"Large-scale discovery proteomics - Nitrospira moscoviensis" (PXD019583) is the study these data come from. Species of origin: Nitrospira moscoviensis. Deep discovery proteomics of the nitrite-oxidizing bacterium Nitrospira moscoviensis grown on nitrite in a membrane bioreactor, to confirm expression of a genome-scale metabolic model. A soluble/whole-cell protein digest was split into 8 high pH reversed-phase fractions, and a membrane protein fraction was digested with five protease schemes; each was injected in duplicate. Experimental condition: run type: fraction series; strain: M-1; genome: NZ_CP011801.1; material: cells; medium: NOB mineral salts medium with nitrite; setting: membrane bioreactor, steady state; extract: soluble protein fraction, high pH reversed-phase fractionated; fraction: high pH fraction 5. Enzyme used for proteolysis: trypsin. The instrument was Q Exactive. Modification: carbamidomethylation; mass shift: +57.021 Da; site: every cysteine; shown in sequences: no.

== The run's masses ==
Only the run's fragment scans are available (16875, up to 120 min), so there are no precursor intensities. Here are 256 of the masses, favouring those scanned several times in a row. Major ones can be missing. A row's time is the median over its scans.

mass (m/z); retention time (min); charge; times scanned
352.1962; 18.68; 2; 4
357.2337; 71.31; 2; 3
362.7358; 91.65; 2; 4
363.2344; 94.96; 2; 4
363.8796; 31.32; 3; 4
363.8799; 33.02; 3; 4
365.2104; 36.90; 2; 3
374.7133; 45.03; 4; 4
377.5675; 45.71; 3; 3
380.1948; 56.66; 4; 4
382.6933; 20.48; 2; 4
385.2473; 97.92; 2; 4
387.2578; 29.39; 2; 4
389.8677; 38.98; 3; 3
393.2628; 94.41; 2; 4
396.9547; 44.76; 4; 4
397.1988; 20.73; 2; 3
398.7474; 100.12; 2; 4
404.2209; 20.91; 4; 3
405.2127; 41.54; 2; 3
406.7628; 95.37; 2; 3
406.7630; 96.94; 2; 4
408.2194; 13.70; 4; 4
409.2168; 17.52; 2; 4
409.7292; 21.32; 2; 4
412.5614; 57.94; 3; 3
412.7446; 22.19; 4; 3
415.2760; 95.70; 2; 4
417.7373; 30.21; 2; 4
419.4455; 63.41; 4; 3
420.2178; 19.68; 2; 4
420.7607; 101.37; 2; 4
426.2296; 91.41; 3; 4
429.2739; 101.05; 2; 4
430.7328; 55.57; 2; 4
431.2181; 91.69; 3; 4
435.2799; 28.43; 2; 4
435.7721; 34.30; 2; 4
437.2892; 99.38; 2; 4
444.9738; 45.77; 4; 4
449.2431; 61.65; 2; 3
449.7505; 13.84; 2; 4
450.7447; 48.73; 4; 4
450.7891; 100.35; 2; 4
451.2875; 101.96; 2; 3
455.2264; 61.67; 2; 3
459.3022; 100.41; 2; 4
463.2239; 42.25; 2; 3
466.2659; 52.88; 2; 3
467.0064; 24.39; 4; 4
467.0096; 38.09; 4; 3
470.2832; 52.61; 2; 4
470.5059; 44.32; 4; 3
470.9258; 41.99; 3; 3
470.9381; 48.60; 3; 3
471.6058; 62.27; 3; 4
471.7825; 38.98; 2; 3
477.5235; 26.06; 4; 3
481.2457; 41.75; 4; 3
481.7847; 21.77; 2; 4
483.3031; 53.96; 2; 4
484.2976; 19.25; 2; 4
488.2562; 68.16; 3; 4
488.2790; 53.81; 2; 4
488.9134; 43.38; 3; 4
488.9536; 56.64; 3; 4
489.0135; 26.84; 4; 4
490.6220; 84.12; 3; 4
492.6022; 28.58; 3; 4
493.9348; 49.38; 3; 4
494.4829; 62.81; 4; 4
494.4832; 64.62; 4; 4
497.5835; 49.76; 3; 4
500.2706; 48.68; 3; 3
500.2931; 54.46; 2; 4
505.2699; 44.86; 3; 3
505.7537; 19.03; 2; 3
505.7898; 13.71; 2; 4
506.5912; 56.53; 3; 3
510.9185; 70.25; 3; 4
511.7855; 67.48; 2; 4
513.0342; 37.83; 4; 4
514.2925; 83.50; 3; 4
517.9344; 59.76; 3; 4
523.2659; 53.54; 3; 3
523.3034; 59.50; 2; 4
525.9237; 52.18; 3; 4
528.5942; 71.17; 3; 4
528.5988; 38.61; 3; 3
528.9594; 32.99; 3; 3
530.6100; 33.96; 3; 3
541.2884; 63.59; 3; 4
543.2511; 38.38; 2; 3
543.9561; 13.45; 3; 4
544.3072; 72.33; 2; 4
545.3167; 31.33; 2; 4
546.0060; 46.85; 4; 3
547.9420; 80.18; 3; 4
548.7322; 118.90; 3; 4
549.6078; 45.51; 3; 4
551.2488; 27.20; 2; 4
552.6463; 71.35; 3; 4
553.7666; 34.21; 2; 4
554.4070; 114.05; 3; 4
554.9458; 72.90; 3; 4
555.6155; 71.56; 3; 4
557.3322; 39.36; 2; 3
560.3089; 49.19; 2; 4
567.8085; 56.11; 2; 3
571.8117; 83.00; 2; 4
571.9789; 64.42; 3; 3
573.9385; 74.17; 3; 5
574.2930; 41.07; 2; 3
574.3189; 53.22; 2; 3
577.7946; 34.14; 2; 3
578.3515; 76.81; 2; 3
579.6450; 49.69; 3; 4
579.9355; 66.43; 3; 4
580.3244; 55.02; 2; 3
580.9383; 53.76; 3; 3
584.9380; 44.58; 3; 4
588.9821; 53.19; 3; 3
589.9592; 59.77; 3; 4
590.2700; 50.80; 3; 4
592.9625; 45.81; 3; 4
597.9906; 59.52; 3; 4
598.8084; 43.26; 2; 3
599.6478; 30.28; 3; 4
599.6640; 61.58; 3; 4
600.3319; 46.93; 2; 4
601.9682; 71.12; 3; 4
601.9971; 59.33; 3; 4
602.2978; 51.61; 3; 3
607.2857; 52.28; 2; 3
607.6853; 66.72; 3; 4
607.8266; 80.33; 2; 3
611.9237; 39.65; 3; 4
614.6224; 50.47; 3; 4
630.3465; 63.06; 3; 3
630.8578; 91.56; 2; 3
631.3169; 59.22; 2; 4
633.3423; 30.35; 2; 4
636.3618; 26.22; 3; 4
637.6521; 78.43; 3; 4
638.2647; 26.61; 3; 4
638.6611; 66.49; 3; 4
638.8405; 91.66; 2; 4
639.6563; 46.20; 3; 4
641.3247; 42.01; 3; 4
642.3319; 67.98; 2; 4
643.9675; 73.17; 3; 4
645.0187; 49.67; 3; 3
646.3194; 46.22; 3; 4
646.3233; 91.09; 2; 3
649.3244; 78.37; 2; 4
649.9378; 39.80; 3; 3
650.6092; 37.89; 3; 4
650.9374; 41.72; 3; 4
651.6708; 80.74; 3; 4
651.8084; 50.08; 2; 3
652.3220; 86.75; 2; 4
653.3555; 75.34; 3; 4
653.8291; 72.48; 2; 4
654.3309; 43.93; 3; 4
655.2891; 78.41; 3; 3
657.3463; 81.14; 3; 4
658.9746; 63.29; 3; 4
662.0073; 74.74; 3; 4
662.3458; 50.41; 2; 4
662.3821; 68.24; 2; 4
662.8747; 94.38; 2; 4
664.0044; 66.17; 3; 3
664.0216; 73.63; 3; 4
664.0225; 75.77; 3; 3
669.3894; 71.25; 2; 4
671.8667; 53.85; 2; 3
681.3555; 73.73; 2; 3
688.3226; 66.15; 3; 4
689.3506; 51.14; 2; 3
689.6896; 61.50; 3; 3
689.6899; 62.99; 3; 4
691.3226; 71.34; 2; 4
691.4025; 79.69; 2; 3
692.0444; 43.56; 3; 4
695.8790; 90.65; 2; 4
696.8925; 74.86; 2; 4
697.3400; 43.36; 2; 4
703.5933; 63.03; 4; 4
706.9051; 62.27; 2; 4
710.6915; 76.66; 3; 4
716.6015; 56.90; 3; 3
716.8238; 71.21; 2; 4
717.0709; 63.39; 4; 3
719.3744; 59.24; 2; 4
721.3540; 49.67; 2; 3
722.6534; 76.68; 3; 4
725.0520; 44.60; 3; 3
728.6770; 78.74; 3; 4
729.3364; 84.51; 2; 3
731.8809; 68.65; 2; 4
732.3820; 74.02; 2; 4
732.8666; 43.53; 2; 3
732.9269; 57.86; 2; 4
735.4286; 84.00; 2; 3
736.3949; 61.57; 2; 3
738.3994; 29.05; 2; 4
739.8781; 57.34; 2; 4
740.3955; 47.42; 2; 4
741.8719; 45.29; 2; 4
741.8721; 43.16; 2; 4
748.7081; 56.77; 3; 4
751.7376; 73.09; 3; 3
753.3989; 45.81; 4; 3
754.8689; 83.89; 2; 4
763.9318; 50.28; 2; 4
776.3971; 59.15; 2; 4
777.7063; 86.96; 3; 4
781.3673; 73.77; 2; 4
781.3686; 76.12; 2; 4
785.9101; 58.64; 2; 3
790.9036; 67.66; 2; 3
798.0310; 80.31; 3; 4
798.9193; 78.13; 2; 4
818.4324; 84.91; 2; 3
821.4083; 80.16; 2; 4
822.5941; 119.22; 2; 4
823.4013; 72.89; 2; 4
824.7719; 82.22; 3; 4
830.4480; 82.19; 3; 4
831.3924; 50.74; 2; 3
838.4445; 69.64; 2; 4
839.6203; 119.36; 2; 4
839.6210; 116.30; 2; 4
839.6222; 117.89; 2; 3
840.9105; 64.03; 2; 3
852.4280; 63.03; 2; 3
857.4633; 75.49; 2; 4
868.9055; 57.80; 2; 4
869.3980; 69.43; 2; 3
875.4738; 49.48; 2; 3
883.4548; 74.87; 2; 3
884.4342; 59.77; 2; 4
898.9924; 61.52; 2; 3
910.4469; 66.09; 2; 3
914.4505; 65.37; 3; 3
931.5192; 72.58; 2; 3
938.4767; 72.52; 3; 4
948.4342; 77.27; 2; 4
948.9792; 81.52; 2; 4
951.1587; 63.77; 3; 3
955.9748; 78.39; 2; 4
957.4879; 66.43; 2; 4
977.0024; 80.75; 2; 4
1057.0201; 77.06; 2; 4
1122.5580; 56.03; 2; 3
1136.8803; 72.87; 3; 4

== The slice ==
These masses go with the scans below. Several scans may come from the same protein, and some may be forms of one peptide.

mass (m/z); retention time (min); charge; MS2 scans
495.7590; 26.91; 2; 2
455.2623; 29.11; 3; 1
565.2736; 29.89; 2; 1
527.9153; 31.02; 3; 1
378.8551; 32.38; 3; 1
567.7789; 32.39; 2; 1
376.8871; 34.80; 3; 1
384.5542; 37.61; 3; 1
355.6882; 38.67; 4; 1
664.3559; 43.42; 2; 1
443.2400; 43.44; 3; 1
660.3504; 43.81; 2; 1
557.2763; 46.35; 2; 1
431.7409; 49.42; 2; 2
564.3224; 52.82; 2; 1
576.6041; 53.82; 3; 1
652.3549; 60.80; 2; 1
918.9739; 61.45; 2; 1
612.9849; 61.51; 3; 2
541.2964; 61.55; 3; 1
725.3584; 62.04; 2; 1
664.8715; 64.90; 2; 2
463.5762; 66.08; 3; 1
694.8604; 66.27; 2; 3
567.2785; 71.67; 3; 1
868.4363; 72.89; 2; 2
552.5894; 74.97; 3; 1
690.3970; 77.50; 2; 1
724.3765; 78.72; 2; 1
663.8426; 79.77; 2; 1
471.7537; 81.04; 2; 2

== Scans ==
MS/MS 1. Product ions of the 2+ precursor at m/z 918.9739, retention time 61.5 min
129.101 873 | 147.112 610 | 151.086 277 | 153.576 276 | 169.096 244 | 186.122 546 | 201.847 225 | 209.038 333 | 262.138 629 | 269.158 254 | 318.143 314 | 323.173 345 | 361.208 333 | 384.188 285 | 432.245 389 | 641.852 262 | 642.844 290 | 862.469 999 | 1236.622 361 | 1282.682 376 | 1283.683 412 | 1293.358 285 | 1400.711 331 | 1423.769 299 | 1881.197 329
What each peak is: 147.11 y1+ +K, 262.14 y2+ +D, 361.21 y3+ +V, 432.25 y4+ +A, 862.47 y8+, 186.12 b2+ +GK, 129.10 y1-H2O+, 169.10 b2-NH3+, 269.16 b3-H2O+, 318.14 int(PYG)
Call: GKTEGQLNFPYGIAVDK
Confidence: 90%
Protein: Putative NHL repeat protein (NITMOv2_1342, A0A0K2G9Z7)

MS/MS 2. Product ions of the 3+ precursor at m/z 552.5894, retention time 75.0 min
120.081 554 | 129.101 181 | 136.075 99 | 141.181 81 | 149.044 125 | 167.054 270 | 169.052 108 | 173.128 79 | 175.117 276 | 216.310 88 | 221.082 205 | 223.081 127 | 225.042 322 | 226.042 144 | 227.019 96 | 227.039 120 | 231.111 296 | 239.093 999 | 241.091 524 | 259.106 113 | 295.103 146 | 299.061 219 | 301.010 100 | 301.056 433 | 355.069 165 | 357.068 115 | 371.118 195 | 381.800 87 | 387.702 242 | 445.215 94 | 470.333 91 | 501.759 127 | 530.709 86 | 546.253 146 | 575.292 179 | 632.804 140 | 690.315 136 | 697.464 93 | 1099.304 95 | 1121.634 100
What each peak is: 175.12 y1+ +R, 387.70 y5++, 445.22 y6++ +D, 501.76 y7++ +L, 575.29 y8++ +F, 632.80 y9++ +D, 690.32 y10++ +D, 259.11 b2-NH3+, 546.25 prec-H2O+++, 120.08 immonium F
Call: QFDDFLDQEWRR as its M+1 isotope
Confidence: 99%
Protein: diguanylate cyclase (NITMOv2_1123, A0A0K2G9L9)

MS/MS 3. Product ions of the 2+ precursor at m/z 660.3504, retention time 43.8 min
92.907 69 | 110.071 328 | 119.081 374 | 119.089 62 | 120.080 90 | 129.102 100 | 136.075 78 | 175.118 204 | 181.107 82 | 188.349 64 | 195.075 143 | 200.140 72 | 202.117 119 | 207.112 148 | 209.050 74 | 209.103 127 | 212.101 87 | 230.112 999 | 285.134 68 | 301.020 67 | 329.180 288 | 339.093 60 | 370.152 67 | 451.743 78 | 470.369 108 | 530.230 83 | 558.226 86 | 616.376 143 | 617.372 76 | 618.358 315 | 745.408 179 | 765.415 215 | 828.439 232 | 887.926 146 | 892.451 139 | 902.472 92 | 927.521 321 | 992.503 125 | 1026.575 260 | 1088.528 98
What each peak is: 175.12 y1+ +R, 616.38 y5+, 892.45 y7+ +M[Oxidation]E, 230.11 b2+ +TQ, 329.18 b3+ +V, 927.52 y8-CH4SO+, 212.10 b2-H2O+, 202.12 a2+
Call: TQVVM[Oxidation]ESLLQR
Confidence: 99%
Protein: Putative RsbT co-antagonist protein rsbRA (NITMOv2_2687, A0A0K2GE18)

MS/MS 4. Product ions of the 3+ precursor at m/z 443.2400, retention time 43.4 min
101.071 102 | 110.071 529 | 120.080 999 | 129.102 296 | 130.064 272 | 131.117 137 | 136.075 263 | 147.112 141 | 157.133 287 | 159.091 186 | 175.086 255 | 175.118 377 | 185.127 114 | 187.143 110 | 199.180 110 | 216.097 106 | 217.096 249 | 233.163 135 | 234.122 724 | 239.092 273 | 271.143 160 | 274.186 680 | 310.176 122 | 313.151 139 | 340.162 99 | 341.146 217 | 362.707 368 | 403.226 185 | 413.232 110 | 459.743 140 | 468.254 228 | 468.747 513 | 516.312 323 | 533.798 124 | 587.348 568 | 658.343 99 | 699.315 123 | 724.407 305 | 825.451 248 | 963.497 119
What each peak is: 175.12 y1+ +R, 274.19 y2+ +V, 403.23 y3+ +E, 516.31 y4+ +L, 587.35 y5+ +A, 724.41 y6+ +H, 362.71 y6++, 825.45 y7+ +T, 413.23 y7++, 533.80 y9++ +IQ, 468.25 y8-H2O++, 468.75 y8-NH3++, 234.12 a2+, 157.13 int(AL-CO), 185.13 int(AL), 101.07 immonium Q, 110.07 immonium H, 120.08 immonium F
Call: NFIQTHALEVR
Confidence: 99%
Protein: DNA gyrase subunit B (gyrB, A0A0K2G792)

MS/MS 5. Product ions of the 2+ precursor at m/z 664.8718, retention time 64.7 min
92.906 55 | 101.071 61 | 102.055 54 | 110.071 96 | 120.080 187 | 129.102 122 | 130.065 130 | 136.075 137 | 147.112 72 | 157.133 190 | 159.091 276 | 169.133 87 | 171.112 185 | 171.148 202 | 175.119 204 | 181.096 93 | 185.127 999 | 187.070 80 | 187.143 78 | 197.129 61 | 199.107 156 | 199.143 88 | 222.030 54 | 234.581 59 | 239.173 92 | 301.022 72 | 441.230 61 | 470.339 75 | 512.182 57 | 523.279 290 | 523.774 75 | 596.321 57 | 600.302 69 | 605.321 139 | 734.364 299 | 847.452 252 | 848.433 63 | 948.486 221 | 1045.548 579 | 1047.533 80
What each peak is: 175.12 y1+ +R, 605.32 y5+, 734.36 y6+ +E, 847.45 y7+ +I, 948.49 y8+ +T, 1045.55 y9+ +P, 523.28 y9++, 185.13 b2+ +IA, 157.13 a2+, 169.13 int(VP-CO), 171.11 int(AV), 181.10 int(PT-H2O), 197.13 int(VP), 199.11 int(PT), 441.23 int(PTIE), 102.06 immonium E
Call: IAVPTIEEVTTR
Confidence: 99%
Protein: histidine kinase (NITMOv2_4074, A0A0K2GHM6)

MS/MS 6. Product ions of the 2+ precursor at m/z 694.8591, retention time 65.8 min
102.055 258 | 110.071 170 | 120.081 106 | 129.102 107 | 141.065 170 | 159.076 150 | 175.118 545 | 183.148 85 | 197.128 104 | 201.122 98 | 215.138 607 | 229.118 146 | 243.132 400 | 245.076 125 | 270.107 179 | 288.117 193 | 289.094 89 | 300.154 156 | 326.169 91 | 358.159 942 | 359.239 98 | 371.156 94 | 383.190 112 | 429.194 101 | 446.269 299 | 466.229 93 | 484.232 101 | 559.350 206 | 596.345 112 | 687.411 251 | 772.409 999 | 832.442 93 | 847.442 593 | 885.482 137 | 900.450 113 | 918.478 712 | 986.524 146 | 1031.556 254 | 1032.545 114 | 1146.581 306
What each peak is: 175.12 y1+ +R, 359.24 y3+ +AI, 446.27 y4+ +S, 559.35 y5+ +I, 687.41 y6+ +Q, 847.44 y7+ +C, 918.48 y8+ +A, 1031.56 y9+ +L, 1146.58 y10+ +D, 243.13 b2+ +LE, 358.16 b3+ +D, 215.14 a2+, 141.07 int(SA-H2O), 159.08 int(SA), 201.12 int(IS), 229.12 int(DL), 245.08 int(ED), 289.09 int(CQ), 300.15 int(DLA), 429.19 int(EDLA), 102.06 immonium E
Call: LEDLACQISAIR
Confidence: 99%
Protein: Nicotinate-nucleotide--dimethylbenzimidazole phosphoribosyltransferase (cobT, A0A0K2GBR3)

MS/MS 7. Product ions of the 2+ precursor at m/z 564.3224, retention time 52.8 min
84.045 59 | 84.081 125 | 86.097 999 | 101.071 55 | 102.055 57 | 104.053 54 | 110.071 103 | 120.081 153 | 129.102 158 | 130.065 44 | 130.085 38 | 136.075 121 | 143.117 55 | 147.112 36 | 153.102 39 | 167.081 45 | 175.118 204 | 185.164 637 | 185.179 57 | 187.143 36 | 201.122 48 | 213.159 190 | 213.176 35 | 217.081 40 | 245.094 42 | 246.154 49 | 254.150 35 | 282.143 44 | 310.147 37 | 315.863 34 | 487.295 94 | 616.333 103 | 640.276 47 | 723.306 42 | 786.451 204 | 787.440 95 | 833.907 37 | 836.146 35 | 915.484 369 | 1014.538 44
What each peak is: 175.12 y1+ +R, 246.15 y2+ +A, 487.30 y4+ +QL, 616.33 y5+ +E, 786.45 y7+ +GL, 915.48 y8+ +E, 1014.54 y9+ +V, 213.16 b2+ +IV, 185.16 a2+, 84.05 immonium E-H2O, 86.10 immonium L/I, 101.07 immonium Q, 102.06 immonium E
Call: IVEGLEQLAR
Confidence: 99%
Protein: Putative Vitamin B12 import system, periplasmic binding protein BtuF (NITMOv2_1827, A0A0K2GCB6)

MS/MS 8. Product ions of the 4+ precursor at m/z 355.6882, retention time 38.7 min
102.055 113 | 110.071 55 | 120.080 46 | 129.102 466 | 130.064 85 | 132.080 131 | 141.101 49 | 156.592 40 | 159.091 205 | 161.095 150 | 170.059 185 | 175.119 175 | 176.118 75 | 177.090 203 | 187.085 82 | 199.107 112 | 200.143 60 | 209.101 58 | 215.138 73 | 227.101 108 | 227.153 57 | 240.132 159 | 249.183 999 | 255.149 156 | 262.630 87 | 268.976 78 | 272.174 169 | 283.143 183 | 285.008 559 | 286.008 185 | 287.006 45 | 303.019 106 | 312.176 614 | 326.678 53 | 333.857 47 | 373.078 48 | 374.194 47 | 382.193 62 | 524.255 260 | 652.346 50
What each peak is: 175.12 y1+ +R, 312.18 y2+ +H, 156.59 y2++, 524.26 y4+ +PD, 262.63 y4++, 652.35 y5+ +K, 326.68 y5++, 374.19 y9+++, 382.19 y6-H2O++, 272.17 a2+, 102.06 immonium E, 110.07 immonium H, 159.09 immonium W
Call: WIPELEKPDHR
Confidence: 99%
Protein: DsrE family protein (NITMOv2_4227, A0A0K2GI45)

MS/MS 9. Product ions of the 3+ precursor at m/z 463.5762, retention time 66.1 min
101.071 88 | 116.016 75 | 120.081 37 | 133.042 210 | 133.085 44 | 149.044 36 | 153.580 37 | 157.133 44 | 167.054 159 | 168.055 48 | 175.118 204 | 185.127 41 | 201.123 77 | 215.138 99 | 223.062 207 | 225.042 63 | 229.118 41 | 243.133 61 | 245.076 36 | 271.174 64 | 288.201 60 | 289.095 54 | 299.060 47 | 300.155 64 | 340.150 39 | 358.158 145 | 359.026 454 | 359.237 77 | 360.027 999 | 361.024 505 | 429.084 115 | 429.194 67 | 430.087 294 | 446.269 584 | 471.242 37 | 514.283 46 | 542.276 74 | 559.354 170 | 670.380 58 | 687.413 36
Same neutral mass as scan 6, at another charge and at about the same time. Shared peaks include that scan's b2+, b3+, y1+, y3+, y4+, y5+ and y6+.
What each peak is: 175.12 y1+ +R, 288.20 y2+ +I, 359.24 y3+ +A, 446.27 y4+ +S, 559.35 y5+ +I, 687.41 y6+ +Q, 243.13 b2+ +LE, 358.16 b3+ +D, 471.24 b4+ +L, 542.28 b5+ +A, 271.17 y2-NH3+, 670.38 y6-NH3+, 340.15 b3-H2O+, 215.14 a2+, 514.28 a5+, 300.16 int(DLA), 429.19 int(EDLA), 101.07 immonium Q, 133.04 immonium C(cam)
Call: LEDLACQISAIR
Confidence: 99%
Protein: Nicotinate-nucleotide--dimethylbenzimidazole phosphoribosyltransferase (cobT, A0A0K2GBR3)

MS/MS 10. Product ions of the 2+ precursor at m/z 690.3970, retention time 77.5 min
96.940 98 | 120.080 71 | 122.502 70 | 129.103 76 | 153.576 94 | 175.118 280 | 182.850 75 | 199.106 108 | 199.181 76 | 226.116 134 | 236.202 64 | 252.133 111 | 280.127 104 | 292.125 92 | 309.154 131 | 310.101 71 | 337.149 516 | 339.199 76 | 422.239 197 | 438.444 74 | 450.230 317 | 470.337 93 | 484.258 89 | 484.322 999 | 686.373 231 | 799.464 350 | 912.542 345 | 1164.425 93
What each peak is: 175.12 y1+ +R, 484.32 y4+ +PLV, 799.46 y7+ +LSD, 912.54 y8+ +L, 280.13 b3-H2O+, 337.15 b4-H2O+, 450.23 b5-H2O+, 199.11 a2+, 226.12 int(PAG), 339.20 int(PAGL)
Call: EPAGLLLSDPLVR
Confidence: 90%
Protein: Probable replication restart protein PriA (priA, A0A0K2G6Q3)

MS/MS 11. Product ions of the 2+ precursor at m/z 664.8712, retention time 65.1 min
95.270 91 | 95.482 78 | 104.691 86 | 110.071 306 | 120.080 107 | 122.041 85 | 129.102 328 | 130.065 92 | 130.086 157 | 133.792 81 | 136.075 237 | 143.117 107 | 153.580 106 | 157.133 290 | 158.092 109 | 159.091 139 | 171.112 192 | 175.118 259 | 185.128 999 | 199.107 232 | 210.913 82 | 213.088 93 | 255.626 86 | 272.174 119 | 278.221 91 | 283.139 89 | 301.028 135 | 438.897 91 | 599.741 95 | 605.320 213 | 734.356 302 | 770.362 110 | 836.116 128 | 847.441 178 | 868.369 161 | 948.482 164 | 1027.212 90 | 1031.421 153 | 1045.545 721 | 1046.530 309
The same precursor as scan 5 and at about the same time. Recurring here: that scan's b2+, y1+, y5+, y6+, y7+, y8+ and y9+.
What each peak is: 175.12 y1+ +R, 605.32 y5+, 734.36 y6+ +E, 847.44 y7+ +I, 948.48 y8+ +T, 1045.55 y9+ +P, 185.13 b2+ +IA, 158.09 y1-NH3+, 157.13 a2+, 143.12 int(AV-CO), 171.11 int(AV), 199.11 int(PT)
Call: IAVPTIEEVTTR
Confidence: 99%
Protein: histidine kinase (NITMOv2_4074, A0A0K2GHM6)

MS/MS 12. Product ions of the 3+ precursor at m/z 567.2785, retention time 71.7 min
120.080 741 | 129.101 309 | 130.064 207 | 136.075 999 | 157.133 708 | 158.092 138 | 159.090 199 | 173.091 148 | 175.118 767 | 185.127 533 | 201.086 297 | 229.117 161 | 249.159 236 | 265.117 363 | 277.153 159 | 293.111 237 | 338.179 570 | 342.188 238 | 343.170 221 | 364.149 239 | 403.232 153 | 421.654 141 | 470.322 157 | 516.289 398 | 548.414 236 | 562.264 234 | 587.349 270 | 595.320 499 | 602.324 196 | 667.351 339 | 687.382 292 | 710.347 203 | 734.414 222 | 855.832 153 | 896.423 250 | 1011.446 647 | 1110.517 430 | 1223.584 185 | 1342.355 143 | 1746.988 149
What each peak is: 175.12 y1+ +R, 338.18 y2+ +Y, 595.32 y4+ +KE, 710.35 y5+ +D, 896.42 y6+ +W, 1011.45 y7+ +D, 1110.52 y8+ +V, 1223.58 y9+ +L, 185.13 b2+ +IA, 158.09 y1-NH3+, 157.13 a2+, 173.09 int(AE-CO), 201.09 int(AE), 249.16 int(YL-CO), 265.12 int(EY-CO), 277.15 int(YL), 293.11 int(EY), 364.15 int(AEY), 136.08 immonium Y, 159.09 immonium W
Call: IAEYLVDWDKEYR
Confidence: 99%
Protein: tRNA pseudouridine synthase B (truB, A0A0K2GIZ8)

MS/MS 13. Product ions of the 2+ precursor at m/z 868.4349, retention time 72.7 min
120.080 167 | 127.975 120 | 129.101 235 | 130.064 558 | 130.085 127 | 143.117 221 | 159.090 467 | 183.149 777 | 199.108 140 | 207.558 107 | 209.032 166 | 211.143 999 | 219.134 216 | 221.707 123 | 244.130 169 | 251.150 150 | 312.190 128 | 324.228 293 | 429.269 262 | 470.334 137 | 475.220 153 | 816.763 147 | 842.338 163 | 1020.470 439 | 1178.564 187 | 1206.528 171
What each peak is: 219.13 y2+ +LS, 429.27 y4+ +PI, 251.15 b2+ +HL, 475.22 b9++, 1020.47 b10+ +A, 312.19 int(TPI), 324.23 int(PIL), 159.09 immonium W
Call: HLSQGPEEAAWTPILS
Confidence: 90%
Protein: CRISPR-associated protein Cas5/DevS (devS, A0A0K2GAG9)

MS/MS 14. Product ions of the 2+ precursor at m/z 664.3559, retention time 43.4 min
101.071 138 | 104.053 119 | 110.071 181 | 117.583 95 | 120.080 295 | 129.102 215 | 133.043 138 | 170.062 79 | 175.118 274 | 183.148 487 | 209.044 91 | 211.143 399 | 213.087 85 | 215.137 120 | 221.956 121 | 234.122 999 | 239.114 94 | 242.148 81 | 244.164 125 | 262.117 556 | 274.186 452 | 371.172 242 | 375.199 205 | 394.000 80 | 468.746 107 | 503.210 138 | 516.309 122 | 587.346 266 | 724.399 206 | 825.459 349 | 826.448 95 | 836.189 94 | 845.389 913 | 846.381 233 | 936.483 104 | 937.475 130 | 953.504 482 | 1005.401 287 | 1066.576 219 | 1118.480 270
Same neutral mass as scan 4, in a different charge state and at about the same time. The peaks in common include that scan's y1+, y2+, y4+, y5+, y6+ and y7+.
What each peak is: 175.12 y1+ +R, 274.19 y2+ +V, 516.31 y4+ +LE, 587.35 y5+ +A, 724.40 y6+ +H, 825.46 y7+ +T, 953.50 y8+ +Q, 1066.58 y9+ +I, 262.12 b2+ +NF, 375.20 b3+ +I, 936.48 y8-NH3+, 468.75 y8-NH3++, 234.12 a2+, 239.11 int(TH), 242.15 int(IQ), 101.07 immonium Q, 110.07 immonium H, 120.08 immonium F
Call: NFIQTHALEVR
Confidence: 99%
Protein: DNA gyrase subunit B (gyrB, A0A0K2G792)

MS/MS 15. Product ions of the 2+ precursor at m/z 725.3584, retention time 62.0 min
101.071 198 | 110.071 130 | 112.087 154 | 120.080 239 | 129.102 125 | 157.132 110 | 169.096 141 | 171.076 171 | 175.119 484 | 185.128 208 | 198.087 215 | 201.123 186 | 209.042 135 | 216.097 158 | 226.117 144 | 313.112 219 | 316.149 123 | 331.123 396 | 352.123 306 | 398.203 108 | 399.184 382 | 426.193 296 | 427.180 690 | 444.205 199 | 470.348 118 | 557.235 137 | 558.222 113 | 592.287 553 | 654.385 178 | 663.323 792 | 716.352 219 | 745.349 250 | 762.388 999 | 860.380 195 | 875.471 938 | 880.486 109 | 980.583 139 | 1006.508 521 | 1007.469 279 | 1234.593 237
What each peak is: 175.12 y1+ +R, 592.29 y5+, 663.32 y6+ +A, 762.39 y7+ +V, 875.47 y8+ +I, 1006.51 y9+ +M, 216.10 b2+ +QS, 331.12 b3+ +D, 444.21 b4+ +L, 198.09 b2-H2O+, 313.11 b3-H2O+, 426.19 b4-H2O+, 427.18 b4-NH3+, 557.24 b5-H2O+, 558.22 b5-NH3+, 101.07 a1+, 716.35 prec-H2O++, 201.12 int(TV), 316.15 int(SDL), 112.09 immonium R-NH3
Call: QSDLMIVAGTVCR
Confidence: 99%
Protein: NADH-quinone oxidoreductase subunit B (nuoB, A0A0K2G6K9)

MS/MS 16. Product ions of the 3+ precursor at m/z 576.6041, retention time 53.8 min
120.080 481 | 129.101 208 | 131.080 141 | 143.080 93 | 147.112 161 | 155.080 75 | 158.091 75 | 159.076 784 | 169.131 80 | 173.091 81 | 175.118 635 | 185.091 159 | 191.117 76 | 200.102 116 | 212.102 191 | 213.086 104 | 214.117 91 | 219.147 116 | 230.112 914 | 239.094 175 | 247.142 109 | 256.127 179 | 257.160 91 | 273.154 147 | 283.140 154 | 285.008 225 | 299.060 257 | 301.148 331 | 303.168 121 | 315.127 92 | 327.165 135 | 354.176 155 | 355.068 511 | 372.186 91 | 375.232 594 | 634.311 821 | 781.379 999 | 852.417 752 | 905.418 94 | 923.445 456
What each peak is: nothing assigned
Call: unknown

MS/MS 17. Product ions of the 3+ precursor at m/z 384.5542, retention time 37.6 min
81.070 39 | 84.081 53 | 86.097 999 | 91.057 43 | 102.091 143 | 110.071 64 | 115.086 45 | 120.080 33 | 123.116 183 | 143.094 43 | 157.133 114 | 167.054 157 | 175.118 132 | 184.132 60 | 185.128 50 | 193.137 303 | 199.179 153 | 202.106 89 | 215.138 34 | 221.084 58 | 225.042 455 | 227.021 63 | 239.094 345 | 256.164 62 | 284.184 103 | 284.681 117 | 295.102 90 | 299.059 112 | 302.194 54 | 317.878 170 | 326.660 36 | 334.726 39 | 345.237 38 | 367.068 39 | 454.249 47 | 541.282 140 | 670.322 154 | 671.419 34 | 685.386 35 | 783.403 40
What each peak is: 175.12 y1+ +R, 454.25 y4+ +AAH, 541.28 y5+ +S, 670.32 y6+ +E, 783.40 y7+ +I, 326.66 y6-H2O++, 199.18 a2+, 256.16 int(LAA), 86.10 immonium L/I, 110.07 immonium H
Call: ILAAIESAAHR
Confidence: 99%
Protein: Uncharacterized protein (NITMOv2_3329, A0A0K2GGG9)

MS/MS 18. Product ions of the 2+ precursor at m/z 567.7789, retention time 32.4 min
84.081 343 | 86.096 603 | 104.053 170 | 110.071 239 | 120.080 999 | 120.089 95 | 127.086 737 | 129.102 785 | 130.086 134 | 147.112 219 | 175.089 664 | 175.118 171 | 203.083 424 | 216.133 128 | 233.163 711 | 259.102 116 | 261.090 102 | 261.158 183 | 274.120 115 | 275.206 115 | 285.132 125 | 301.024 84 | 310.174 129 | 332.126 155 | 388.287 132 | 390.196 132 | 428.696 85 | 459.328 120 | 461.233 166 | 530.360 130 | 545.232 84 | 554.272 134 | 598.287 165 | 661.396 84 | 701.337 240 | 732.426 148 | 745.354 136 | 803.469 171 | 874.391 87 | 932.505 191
What each peak is: 147.11 y1+ +K, 461.23 y4+ +ANE, 598.29 y5+ +H, 874.39 y7+ +EF, 261.16 b2+ +FL, 390.20 b3+ +E, 745.35 b6+ +FHA, 129.10 y1-H2O+, 130.09 y1-NH3+, 428.70 y7-H2O++, 233.16 a2+, 84.08 immonium K-NH3, 86.10 immonium L/I, 110.07 immonium H, 120.08 immonium F
Call: FLEFHANEK
Confidence: 99%
Protein: PilZ domain-containing protein (NITMOv2_0417, A0A0K2G7C0)

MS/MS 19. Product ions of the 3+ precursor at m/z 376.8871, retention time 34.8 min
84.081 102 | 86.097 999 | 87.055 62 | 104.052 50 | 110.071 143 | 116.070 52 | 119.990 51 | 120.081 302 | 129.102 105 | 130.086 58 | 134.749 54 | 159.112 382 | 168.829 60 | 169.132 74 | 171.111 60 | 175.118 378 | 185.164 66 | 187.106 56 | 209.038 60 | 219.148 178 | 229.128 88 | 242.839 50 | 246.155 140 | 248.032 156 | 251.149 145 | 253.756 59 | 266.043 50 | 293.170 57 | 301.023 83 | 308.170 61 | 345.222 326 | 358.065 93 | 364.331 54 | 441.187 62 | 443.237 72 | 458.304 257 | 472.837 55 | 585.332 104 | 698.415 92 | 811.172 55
What each peak is: 175.12 y1+ +R, 246.16 y2+ +A, 345.22 y3+ +V, 458.30 y4+ +L, 251.15 b2+ +LH, 308.17 b3+ +G, 229.13 y2-NH3+, 171.11 int(VA), 86.10 immonium L/I, 110.07 immonium H
Call: LHGYTVLVAR
Confidence: 99%
Protein: histidine kinase (NITMOv2_4074, A0A0K2GHM6)

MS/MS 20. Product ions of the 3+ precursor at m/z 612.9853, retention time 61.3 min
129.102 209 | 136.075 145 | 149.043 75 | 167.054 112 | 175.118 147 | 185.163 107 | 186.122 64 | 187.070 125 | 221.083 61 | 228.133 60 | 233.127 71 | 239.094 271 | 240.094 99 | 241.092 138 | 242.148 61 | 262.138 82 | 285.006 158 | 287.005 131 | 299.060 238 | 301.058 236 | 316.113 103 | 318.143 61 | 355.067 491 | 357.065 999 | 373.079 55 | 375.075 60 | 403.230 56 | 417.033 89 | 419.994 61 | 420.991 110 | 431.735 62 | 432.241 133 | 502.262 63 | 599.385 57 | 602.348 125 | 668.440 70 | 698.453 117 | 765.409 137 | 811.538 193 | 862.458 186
The same neutral mass as scan 1, at another charge and at about the same time. Recurring here: that scan's b2+, y2+, y4+ and y8+.
What each peak is: 262.14 y2+ +DK, 432.24 y4+ +AV, 602.35 y6+ +GI, 765.41 y7+ +Y, 862.46 y8+ +P, 431.74 y8++, 186.12 b2+ +GK, 129.10 y1-H2O+, 136.08 immonium Y
Call: GKTEGQLNFPYGIAVDK
Confidence: 90%
Protein: Putative NHL repeat protein (NITMOv2_1342, A0A0K2G9Z7)

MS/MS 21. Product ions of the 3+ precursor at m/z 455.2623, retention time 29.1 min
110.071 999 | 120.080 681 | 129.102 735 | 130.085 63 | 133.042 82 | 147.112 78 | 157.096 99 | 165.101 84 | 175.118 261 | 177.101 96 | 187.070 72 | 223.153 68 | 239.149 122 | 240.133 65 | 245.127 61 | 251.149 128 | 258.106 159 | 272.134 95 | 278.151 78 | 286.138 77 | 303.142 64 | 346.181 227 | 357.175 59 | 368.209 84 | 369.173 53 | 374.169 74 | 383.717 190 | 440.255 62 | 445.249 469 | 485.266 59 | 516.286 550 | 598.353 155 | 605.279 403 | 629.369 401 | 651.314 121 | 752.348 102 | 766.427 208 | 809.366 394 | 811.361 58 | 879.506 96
What each peak is: 175.12 y1+ +R, 445.25 y4+ +GVN, 516.29 y5+ +A, 629.37 y6+ +L, 766.43 y7+ +H, 383.72 y7++, 879.51 y8+ +I, 440.26 y8++, 485.27 b5+, 598.35 b6+ +I, 368.21 b7++ +H, 272.13 y2-NH3+, 369.17 b4-NH3+, 187.07 int(AD), 223.15 int(IH-CO), 251.15 int(IH), 258.11 int(ADA), 286.14 int(DAV), 357.18 int(ADAV), 110.07 immonium H
Call: KADAVIHLAGVNR
Confidence: 99%
Protein: Uncharacterized protein (NITMOv2_3488, A0A0K2GFZ4)
Looks chimeric with: VGFCVGNR, 2+, precursor 454.72. Ions: 157.10 b2+, 346.18 y3+, 605.28 y5+, 752.35 y6+, 809.37 y7+

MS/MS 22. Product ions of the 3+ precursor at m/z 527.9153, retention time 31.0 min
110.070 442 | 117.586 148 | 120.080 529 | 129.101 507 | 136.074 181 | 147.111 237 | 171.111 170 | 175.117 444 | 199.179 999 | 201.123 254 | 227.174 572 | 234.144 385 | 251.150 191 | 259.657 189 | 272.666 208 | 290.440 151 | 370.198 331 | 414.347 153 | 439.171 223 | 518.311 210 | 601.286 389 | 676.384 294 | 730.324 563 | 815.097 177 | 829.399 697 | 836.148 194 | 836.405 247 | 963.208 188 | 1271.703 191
What each peak is: 175.12 y1+ +R, 518.31 y4+ +PFV, 259.66 y4++, 676.38 y6+ +GT, 836.41 y7+ +C, 251.15 b2+ +HL, 370.20 b3-H2O+, 110.07 immonium H, 120.08 immonium F
Call: HLHCPTCGTPFVR
Confidence: 90%
Protein: PilZ domain-containing protein (NITMOv2_0417, A0A0K2G7C0)

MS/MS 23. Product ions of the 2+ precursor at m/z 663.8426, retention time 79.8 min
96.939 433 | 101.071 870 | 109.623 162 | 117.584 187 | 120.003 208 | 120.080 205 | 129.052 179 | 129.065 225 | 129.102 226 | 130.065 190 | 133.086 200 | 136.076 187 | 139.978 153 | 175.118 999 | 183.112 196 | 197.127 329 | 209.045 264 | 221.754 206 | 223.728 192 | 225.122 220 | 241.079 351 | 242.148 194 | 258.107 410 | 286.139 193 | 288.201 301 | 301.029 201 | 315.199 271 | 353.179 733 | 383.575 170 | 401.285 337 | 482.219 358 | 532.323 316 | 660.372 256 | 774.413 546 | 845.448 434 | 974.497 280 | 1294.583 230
What each peak is: 175.12 y1+ +R, 288.20 y2+ +L, 401.29 y3+ +L, 532.32 y4+ +M, 974.50 y8+, 225.12 b2+ +[Gln->pyro-Glu]-QL, 353.18 b3+ +Q, 482.22 b4+ +E, 197.13 a2+, 101.07 immonium Q
Call: [Gln->pyro-Glu]-QLQEANQMLLR
Confidence: 99%
Protein: diguanylate cyclase (NITMOv2_1123, A0A0K2G9L9)

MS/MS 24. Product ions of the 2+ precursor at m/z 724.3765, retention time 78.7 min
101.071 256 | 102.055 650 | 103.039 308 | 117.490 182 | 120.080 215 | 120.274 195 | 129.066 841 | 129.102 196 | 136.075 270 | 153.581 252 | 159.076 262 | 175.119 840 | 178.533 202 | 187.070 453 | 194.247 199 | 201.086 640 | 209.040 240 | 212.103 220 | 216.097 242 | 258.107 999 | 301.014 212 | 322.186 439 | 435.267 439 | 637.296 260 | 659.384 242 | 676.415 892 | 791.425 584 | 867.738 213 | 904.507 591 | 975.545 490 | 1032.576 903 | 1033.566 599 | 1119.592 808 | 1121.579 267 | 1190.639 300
What each peak is: 175.12 y1+ +R, 322.19 y2+ +F, 435.27 y3+ +L, 676.42 y5+ +QI, 791.43 y6+ +D, 904.51 y7+ +L, 975.55 y8+ +A, 1032.58 y9+ +G, 1119.59 y10+ +S, 1190.64 y11+ +A, 129.07 b2+ +AG, 258.11 b3+ +E, 659.38 y5-NH3+, 101.07 a2+, 159.08 int(AS), 187.07 int(GE), 201.09 int(EA), 216.10 int(ASG), 102.06 immonium E, 120.08 immonium F
Call: AGEASGALDQILFR
Confidence: 99%
Protein: General secretion pathway protein F (gspF, A0A0K2GC48)

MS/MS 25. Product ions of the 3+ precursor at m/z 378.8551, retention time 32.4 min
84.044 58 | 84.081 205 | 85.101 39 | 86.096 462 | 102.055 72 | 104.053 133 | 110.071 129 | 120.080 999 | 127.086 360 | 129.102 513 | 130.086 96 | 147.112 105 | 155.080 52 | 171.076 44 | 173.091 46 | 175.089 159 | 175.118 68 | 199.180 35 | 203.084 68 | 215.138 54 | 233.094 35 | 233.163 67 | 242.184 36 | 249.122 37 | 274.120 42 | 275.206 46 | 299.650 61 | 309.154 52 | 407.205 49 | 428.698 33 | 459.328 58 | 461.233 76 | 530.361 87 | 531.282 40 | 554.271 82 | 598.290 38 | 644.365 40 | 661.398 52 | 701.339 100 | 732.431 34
The same neutral mass as scan 18, in a different charge state and at about the same time. Recurring here: scan 18's y1+, y4+ and y5+.
What each peak is: 147.11 y1+ +K, 461.23 y4+ +ANE, 598.29 y5+ +H, 299.65 y5++, 129.10 y1-H2O+, 130.09 y1-NH3+, 428.70 y7-H2O++, 233.16 a2+, 84.04 immonium E-H2O, 84.08 immonium K-NH3, 86.10 immonium L/I, 102.06 immonium E, 110.07 immonium H, 120.08 immonium F
Call: FLEFHANEK
Confidence: 90%
Protein: PilZ domain-containing protein (NITMOv2_0417, A0A0K2G7C0)

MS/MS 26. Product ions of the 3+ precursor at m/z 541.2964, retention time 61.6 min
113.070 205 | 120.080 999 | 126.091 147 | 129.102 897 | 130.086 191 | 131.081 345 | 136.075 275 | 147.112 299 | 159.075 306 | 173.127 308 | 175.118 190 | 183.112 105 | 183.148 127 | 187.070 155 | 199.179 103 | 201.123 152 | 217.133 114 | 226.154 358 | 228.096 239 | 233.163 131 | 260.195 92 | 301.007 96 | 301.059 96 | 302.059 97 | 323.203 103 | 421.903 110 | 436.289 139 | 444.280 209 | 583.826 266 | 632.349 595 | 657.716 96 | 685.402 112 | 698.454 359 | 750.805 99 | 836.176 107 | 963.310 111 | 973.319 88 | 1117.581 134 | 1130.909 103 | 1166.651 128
What each peak is: 147.11 y1+ +K, 260.20 y2+ +L, 583.83 y9++, 632.35 y10++ +P, 159.08 b2+ +AS, 129.10 y1-H2O+, 130.09 y1-NH3+, 228.10 b3-H2O+, 131.08 a2+, 173.13 int(SL-CO), 183.11 int(SL-H2O), 201.12 int(SL), 120.08 immonium F, 136.08 immonium Y
Call: ASSLPPFYKEELLK
Confidence: 90%
Protein: Peptide chain release factor, class I (yaeJ, A0A0K2G6W4)

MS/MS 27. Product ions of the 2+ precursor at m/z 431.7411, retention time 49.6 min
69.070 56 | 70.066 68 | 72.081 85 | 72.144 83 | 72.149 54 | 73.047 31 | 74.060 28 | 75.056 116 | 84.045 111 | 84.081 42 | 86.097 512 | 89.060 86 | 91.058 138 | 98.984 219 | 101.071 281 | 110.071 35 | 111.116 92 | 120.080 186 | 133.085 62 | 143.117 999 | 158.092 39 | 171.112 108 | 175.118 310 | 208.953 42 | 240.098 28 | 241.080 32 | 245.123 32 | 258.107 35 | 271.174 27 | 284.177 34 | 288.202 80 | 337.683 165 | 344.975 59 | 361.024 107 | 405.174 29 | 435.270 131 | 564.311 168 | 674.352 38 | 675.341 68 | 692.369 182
What each peak is: 175.12 y1+ +R, 288.20 y2+ +L, 435.27 y3+ +F, 564.31 y4+ +E, 692.37 y5+ +Q, 171.11 b2+ +GI, 158.09 y1-NH3+, 674.35 y5-H2O+, 675.34 y5-NH3+, 337.68 y5-H2O++, 143.12 a2+, 271.17 a3+, 240.10 int(QE-H2O), 258.11 int(QE), 405.17 int(QEF), 84.05 immonium E-H2O, 86.10 immonium L/I, 101.07 immonium Q, 120.08 immonium F
Call: GIQEFLR
Confidence: 99%
Protein: histidine kinase (NITMOv2_4074, A0A0K2GHM6)

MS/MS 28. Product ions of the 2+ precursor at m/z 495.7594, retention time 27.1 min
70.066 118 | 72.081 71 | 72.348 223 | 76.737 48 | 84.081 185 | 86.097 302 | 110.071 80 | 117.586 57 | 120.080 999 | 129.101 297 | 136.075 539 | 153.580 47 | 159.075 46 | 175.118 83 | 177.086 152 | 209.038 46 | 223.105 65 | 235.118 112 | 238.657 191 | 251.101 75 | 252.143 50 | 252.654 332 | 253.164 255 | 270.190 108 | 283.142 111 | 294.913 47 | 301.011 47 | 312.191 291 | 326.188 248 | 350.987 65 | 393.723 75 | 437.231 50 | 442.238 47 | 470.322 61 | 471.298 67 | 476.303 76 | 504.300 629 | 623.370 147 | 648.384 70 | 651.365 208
What each peak is: 177.09 y2+ +SA, 270.19 b2+ +LR, 504.30 b4+ +PH, 252.65 b4++, 651.37 b5+ +F, 326.19 b5++, 159.08 y2-H2O+, 253.16 b2-NH3+, 476.30 a4+, 623.37 a5+, 223.11 int(YS-CO), 235.12 int(PH), 251.10 int(YS), 70.07 immonium P, 86.10 immonium L/I, 110.07 immonium H, 120.08 immonium F, 136.08 immonium Y
Call: LRPHFYSA
Confidence: 90%
Protein: YcfA family protein (NITMOv2_4788, A0A0K2GJP0)

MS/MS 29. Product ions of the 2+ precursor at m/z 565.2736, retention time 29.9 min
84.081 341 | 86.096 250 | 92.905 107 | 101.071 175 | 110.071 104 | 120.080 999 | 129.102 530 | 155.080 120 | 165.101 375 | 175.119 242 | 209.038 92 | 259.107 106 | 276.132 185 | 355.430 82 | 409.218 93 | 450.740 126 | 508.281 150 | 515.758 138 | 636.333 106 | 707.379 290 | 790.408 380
What each peak is: 175.12 y1+ +R, 409.22 y3+ +AY, 508.28 y4+ +V, 636.33 y5+ +Q, 707.38 y6+ +A, 276.13 b2+ +FQ, 259.11 b2-NH3+, 101.07 immonium Q, 120.08 immonium F
Call: FQM[Oxidation]AQVAYR
Confidence: 99%
Protein: Putative 3-oxoadipate enol-lactonase (NITMOv2_4059, A0A0K2GHL3)

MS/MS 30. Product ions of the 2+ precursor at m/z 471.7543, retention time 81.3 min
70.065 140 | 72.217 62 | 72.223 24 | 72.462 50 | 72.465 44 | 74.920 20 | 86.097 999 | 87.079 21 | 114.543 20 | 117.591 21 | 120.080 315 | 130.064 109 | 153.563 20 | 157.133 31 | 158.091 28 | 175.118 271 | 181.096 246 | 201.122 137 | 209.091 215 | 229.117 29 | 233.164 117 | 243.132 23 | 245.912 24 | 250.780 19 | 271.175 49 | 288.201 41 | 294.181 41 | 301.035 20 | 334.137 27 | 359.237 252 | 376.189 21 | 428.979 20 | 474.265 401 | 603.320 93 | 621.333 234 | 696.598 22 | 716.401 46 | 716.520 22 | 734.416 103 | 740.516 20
What each peak is: 175.12 y1+ +R, 288.20 y2+ +I, 359.24 y3+ +A, 474.27 y4+ +D, 621.33 y5+ +F, 734.42 y6+ +L, 209.09 b2+ +[Gln->pyro-Glu]-QP, 158.09 y1-NH3+, 271.18 y2-NH3+, 603.32 y5-H2O+, 716.40 y6-H2O+, 181.10 a2+, 294.18 a3+, 334.14 int(FDA), 70.07 immonium P, 86.10 immonium L/I, 120.08 immonium F
Call: [Gln->pyro-Glu]-QPLFDAIR
Confidence: 99%
Protein: Putative RsbT co-antagonist protein rsbRA (NITMOv2_2687, A0A0K2GE18)

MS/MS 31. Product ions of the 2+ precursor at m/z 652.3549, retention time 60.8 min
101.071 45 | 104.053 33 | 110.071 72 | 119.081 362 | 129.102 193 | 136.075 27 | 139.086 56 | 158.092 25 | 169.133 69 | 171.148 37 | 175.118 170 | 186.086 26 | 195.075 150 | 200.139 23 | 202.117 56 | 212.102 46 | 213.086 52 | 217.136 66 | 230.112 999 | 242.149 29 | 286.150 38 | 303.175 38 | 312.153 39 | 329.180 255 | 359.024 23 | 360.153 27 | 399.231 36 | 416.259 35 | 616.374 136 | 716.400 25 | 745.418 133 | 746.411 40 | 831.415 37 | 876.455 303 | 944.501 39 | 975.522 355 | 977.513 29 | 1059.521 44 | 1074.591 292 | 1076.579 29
Against scan 3, the neutral mass is about 15.99 Da lighter. Recurring here: scan 3's b2+, b3+, y1+ and y5+. Shifted by that mass: that scan's y7+ to 876.46.
What each peak is: 175.12 y1+ +R, 303.18 y2+ +Q, 416.26 y3+ +L, 616.37 y5+ +SL, 745.42 y6+ +E, 876.46 y7+ +M, 975.52 y8+ +V, 1074.59 y9+ +V, 230.11 b2+ +TQ, 329.18 b3+ +V, 158.09 y1-NH3+, 286.15 y2-NH3+, 399.23 y3-NH3+, 212.10 b2-H2O+, 213.09 b2-NH3+, 312.15 b3-NH3+, 202.12 a2+, 242.15 int(LQ), 101.07 immonium Q, 104.05 immonium M
Call: TQVVMESLLQR
Confidence: 99%
Protein: Putative RsbT co-antagonist protein rsbRA (NITMOv2_2687, A0A0K2GE18)

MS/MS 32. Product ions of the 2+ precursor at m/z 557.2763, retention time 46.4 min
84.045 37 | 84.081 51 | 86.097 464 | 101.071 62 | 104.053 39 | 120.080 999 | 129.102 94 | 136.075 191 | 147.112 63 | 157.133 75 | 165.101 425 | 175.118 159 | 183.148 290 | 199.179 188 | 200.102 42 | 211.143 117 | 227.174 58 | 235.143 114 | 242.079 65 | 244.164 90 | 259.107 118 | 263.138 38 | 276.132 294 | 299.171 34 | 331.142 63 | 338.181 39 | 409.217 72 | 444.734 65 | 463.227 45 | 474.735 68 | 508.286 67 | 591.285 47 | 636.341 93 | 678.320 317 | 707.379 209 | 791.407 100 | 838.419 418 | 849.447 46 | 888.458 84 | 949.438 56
Compared with scan 29, the neutral mass is about 15.99 Da lighter. Shared peaks include that scan's b2+, y1+, y3+, y4+, y5+ and y6+.
What each peak is: 175.12 y1+ +R, 338.18 y2+ +Y, 409.22 y3+ +A, 508.29 y4+ +V, 636.34 y5+ +Q, 707.38 y6+ +A, 838.42 y7+ +M, 276.13 b2+ +FQ, 259.11 b2-NH3+, 200.10 int(AQ), 299.17 int(AQV), 331.14 int(QMA), 84.05 immonium Q-NH3, 101.07 immonium Q, 104.05 immonium M, 120.08 immonium F, 136.08 immonium Y
Call: FQMAQVAYR
Confidence: 99%
Protein: Putative 3-oxoadipate enol-lactonase (NITMOv2_4059, A0A0K2GHL3)
Looks chimeric with: LLPLSGAGAGMK, 2+, precursor 557.82. Ions: 147.11 y1+, 227.17 b2+, 463.23 y5+, 591.29 y7+, 678.32 y8+, 791.41 y9+, 888.46 y10+

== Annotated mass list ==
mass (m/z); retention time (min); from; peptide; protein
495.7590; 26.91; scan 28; LRPHFYSA; YcfA family protein (A0A0K2GJP0)
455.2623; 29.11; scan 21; KADAVIHLAGVNR; Uncharacterized protein (A0A0K2GFZ4)
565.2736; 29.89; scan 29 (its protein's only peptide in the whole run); FQM[Oxidation]AQVAYR; Putative 3-oxoadipate enol-lactonase (A0A0K2GHL3) (rests on one peptide)
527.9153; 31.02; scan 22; HLHCPTCGTPFVR; PilZ domain-containing protein (A0A0K2G7C0)
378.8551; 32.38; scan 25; FLEFHANEK; PilZ domain-containing protein (A0A0K2G7C0)
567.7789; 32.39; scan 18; FLEFHANEK; PilZ domain-containing protein (A0A0K2G7C0)
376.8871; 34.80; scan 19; LHGYTVLVAR; histidine kinase (A0A0K2GHM6)
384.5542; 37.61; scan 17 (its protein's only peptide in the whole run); ILAAIESAAHR; Uncharacterized protein (A0A0K2GGG9) (rests on one peptide)
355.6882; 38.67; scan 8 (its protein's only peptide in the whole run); WIPELEKPDHR; DsrE family protein (A0A0K2GI45) (rests on one peptide)
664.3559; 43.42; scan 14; NFIQTHALEVR; gyrB
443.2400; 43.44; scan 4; NFIQTHALEVR; gyrB
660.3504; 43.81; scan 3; TQVVM[Oxidation]ESLLQR; Putative RsbT co-antagonist protein rsbRA (A0A0K2GE18)
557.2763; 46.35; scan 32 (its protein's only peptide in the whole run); FQMAQVAYR; Putative 3-oxoadipate enol-lactonase (A0A0K2GHL3) (rests on one peptide)
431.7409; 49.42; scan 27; GIQEFLR; histidine kinase (A0A0K2GHM6)
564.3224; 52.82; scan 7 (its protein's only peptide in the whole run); IVEGLEQLAR; Putative Vitamin B12 import system, periplasmic binding protein BtuF (A0A0K2GCB6) (rests on one peptide)
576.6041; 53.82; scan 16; unassigned; -
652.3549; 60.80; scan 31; TQVVMESLLQR; Putative RsbT co-antagonist protein rsbRA (A0A0K2GE18)
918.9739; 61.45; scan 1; GKTEGQLNFPYGIAVDK; Putative NHL repeat protein (A0A0K2G9Z7)
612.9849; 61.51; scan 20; GKTEGQLNFPYGIAVDK; Putative NHL repeat protein (A0A0K2G9Z7)
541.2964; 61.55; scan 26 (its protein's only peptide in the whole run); ASSLPPFYKEELLK; yaeJ (rests on one peptide)
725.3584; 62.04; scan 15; QSDLMIVAGTVCR; nuoB
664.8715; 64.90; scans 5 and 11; IAVPTIEEVTTR; histidine kinase (A0A0K2GHM6)
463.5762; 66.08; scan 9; LEDLACQISAIR; cobT
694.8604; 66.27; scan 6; LEDLACQISAIR; cobT
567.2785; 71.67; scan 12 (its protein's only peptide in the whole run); IAEYLVDWDKEYR; truB (rests on one peptide)
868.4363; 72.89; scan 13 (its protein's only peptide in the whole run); HLSQGPEEAAWTPILS; devS (rests on one peptide)
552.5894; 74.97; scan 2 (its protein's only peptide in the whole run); QFDDFLDQEWRR as its M+1 isotope; diguanylate cyclase (A0A0K2G9L9) (rests on one peptide)
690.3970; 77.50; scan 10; EPAGLLLSDPLVR; priA
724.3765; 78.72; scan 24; AGEASGALDQILFR; gspF
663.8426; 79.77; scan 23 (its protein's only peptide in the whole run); [Gln->pyro-Glu]-QLQEANQMLLR; diguanylate cyclase (A0A0K2G9L9) (rests on one peptide)
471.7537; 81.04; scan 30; [Gln->pyro-Glu]-QPLFDAIR; Putative RsbT co-antagonist protein rsbRA (A0A0K2GE18)

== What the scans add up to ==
- Scans 2 and 23: 2 peptides of diguanylate cyclase (NITMOv2_1123, A0A0K2G9L9). These scans cover residues 148-158 and 173-184 of its 334 residues.
- Scans 3, 30 and 31: 2 peptides of Putative RsbT co-antagonist protein rsbRA (NITMOv2_2687, A0A0K2GE18). These scans cover residues 101-108 and 183-193 of its 284 residues.
- Scans 5, 11, 19 and 27: 3 peptides of histidine kinase (NITMOv2_4074, A0A0K2GHM6). These scans cover residues 185-196, 415-421 and 933-942 of its 1034 residues.
- Scans 18, 22 and 25: 2 peptides of PilZ domain-containing protein (NITMOv2_0417, A0A0K2G7C0). These scans cover residues 3-15 and 140-148 of its 170 residues.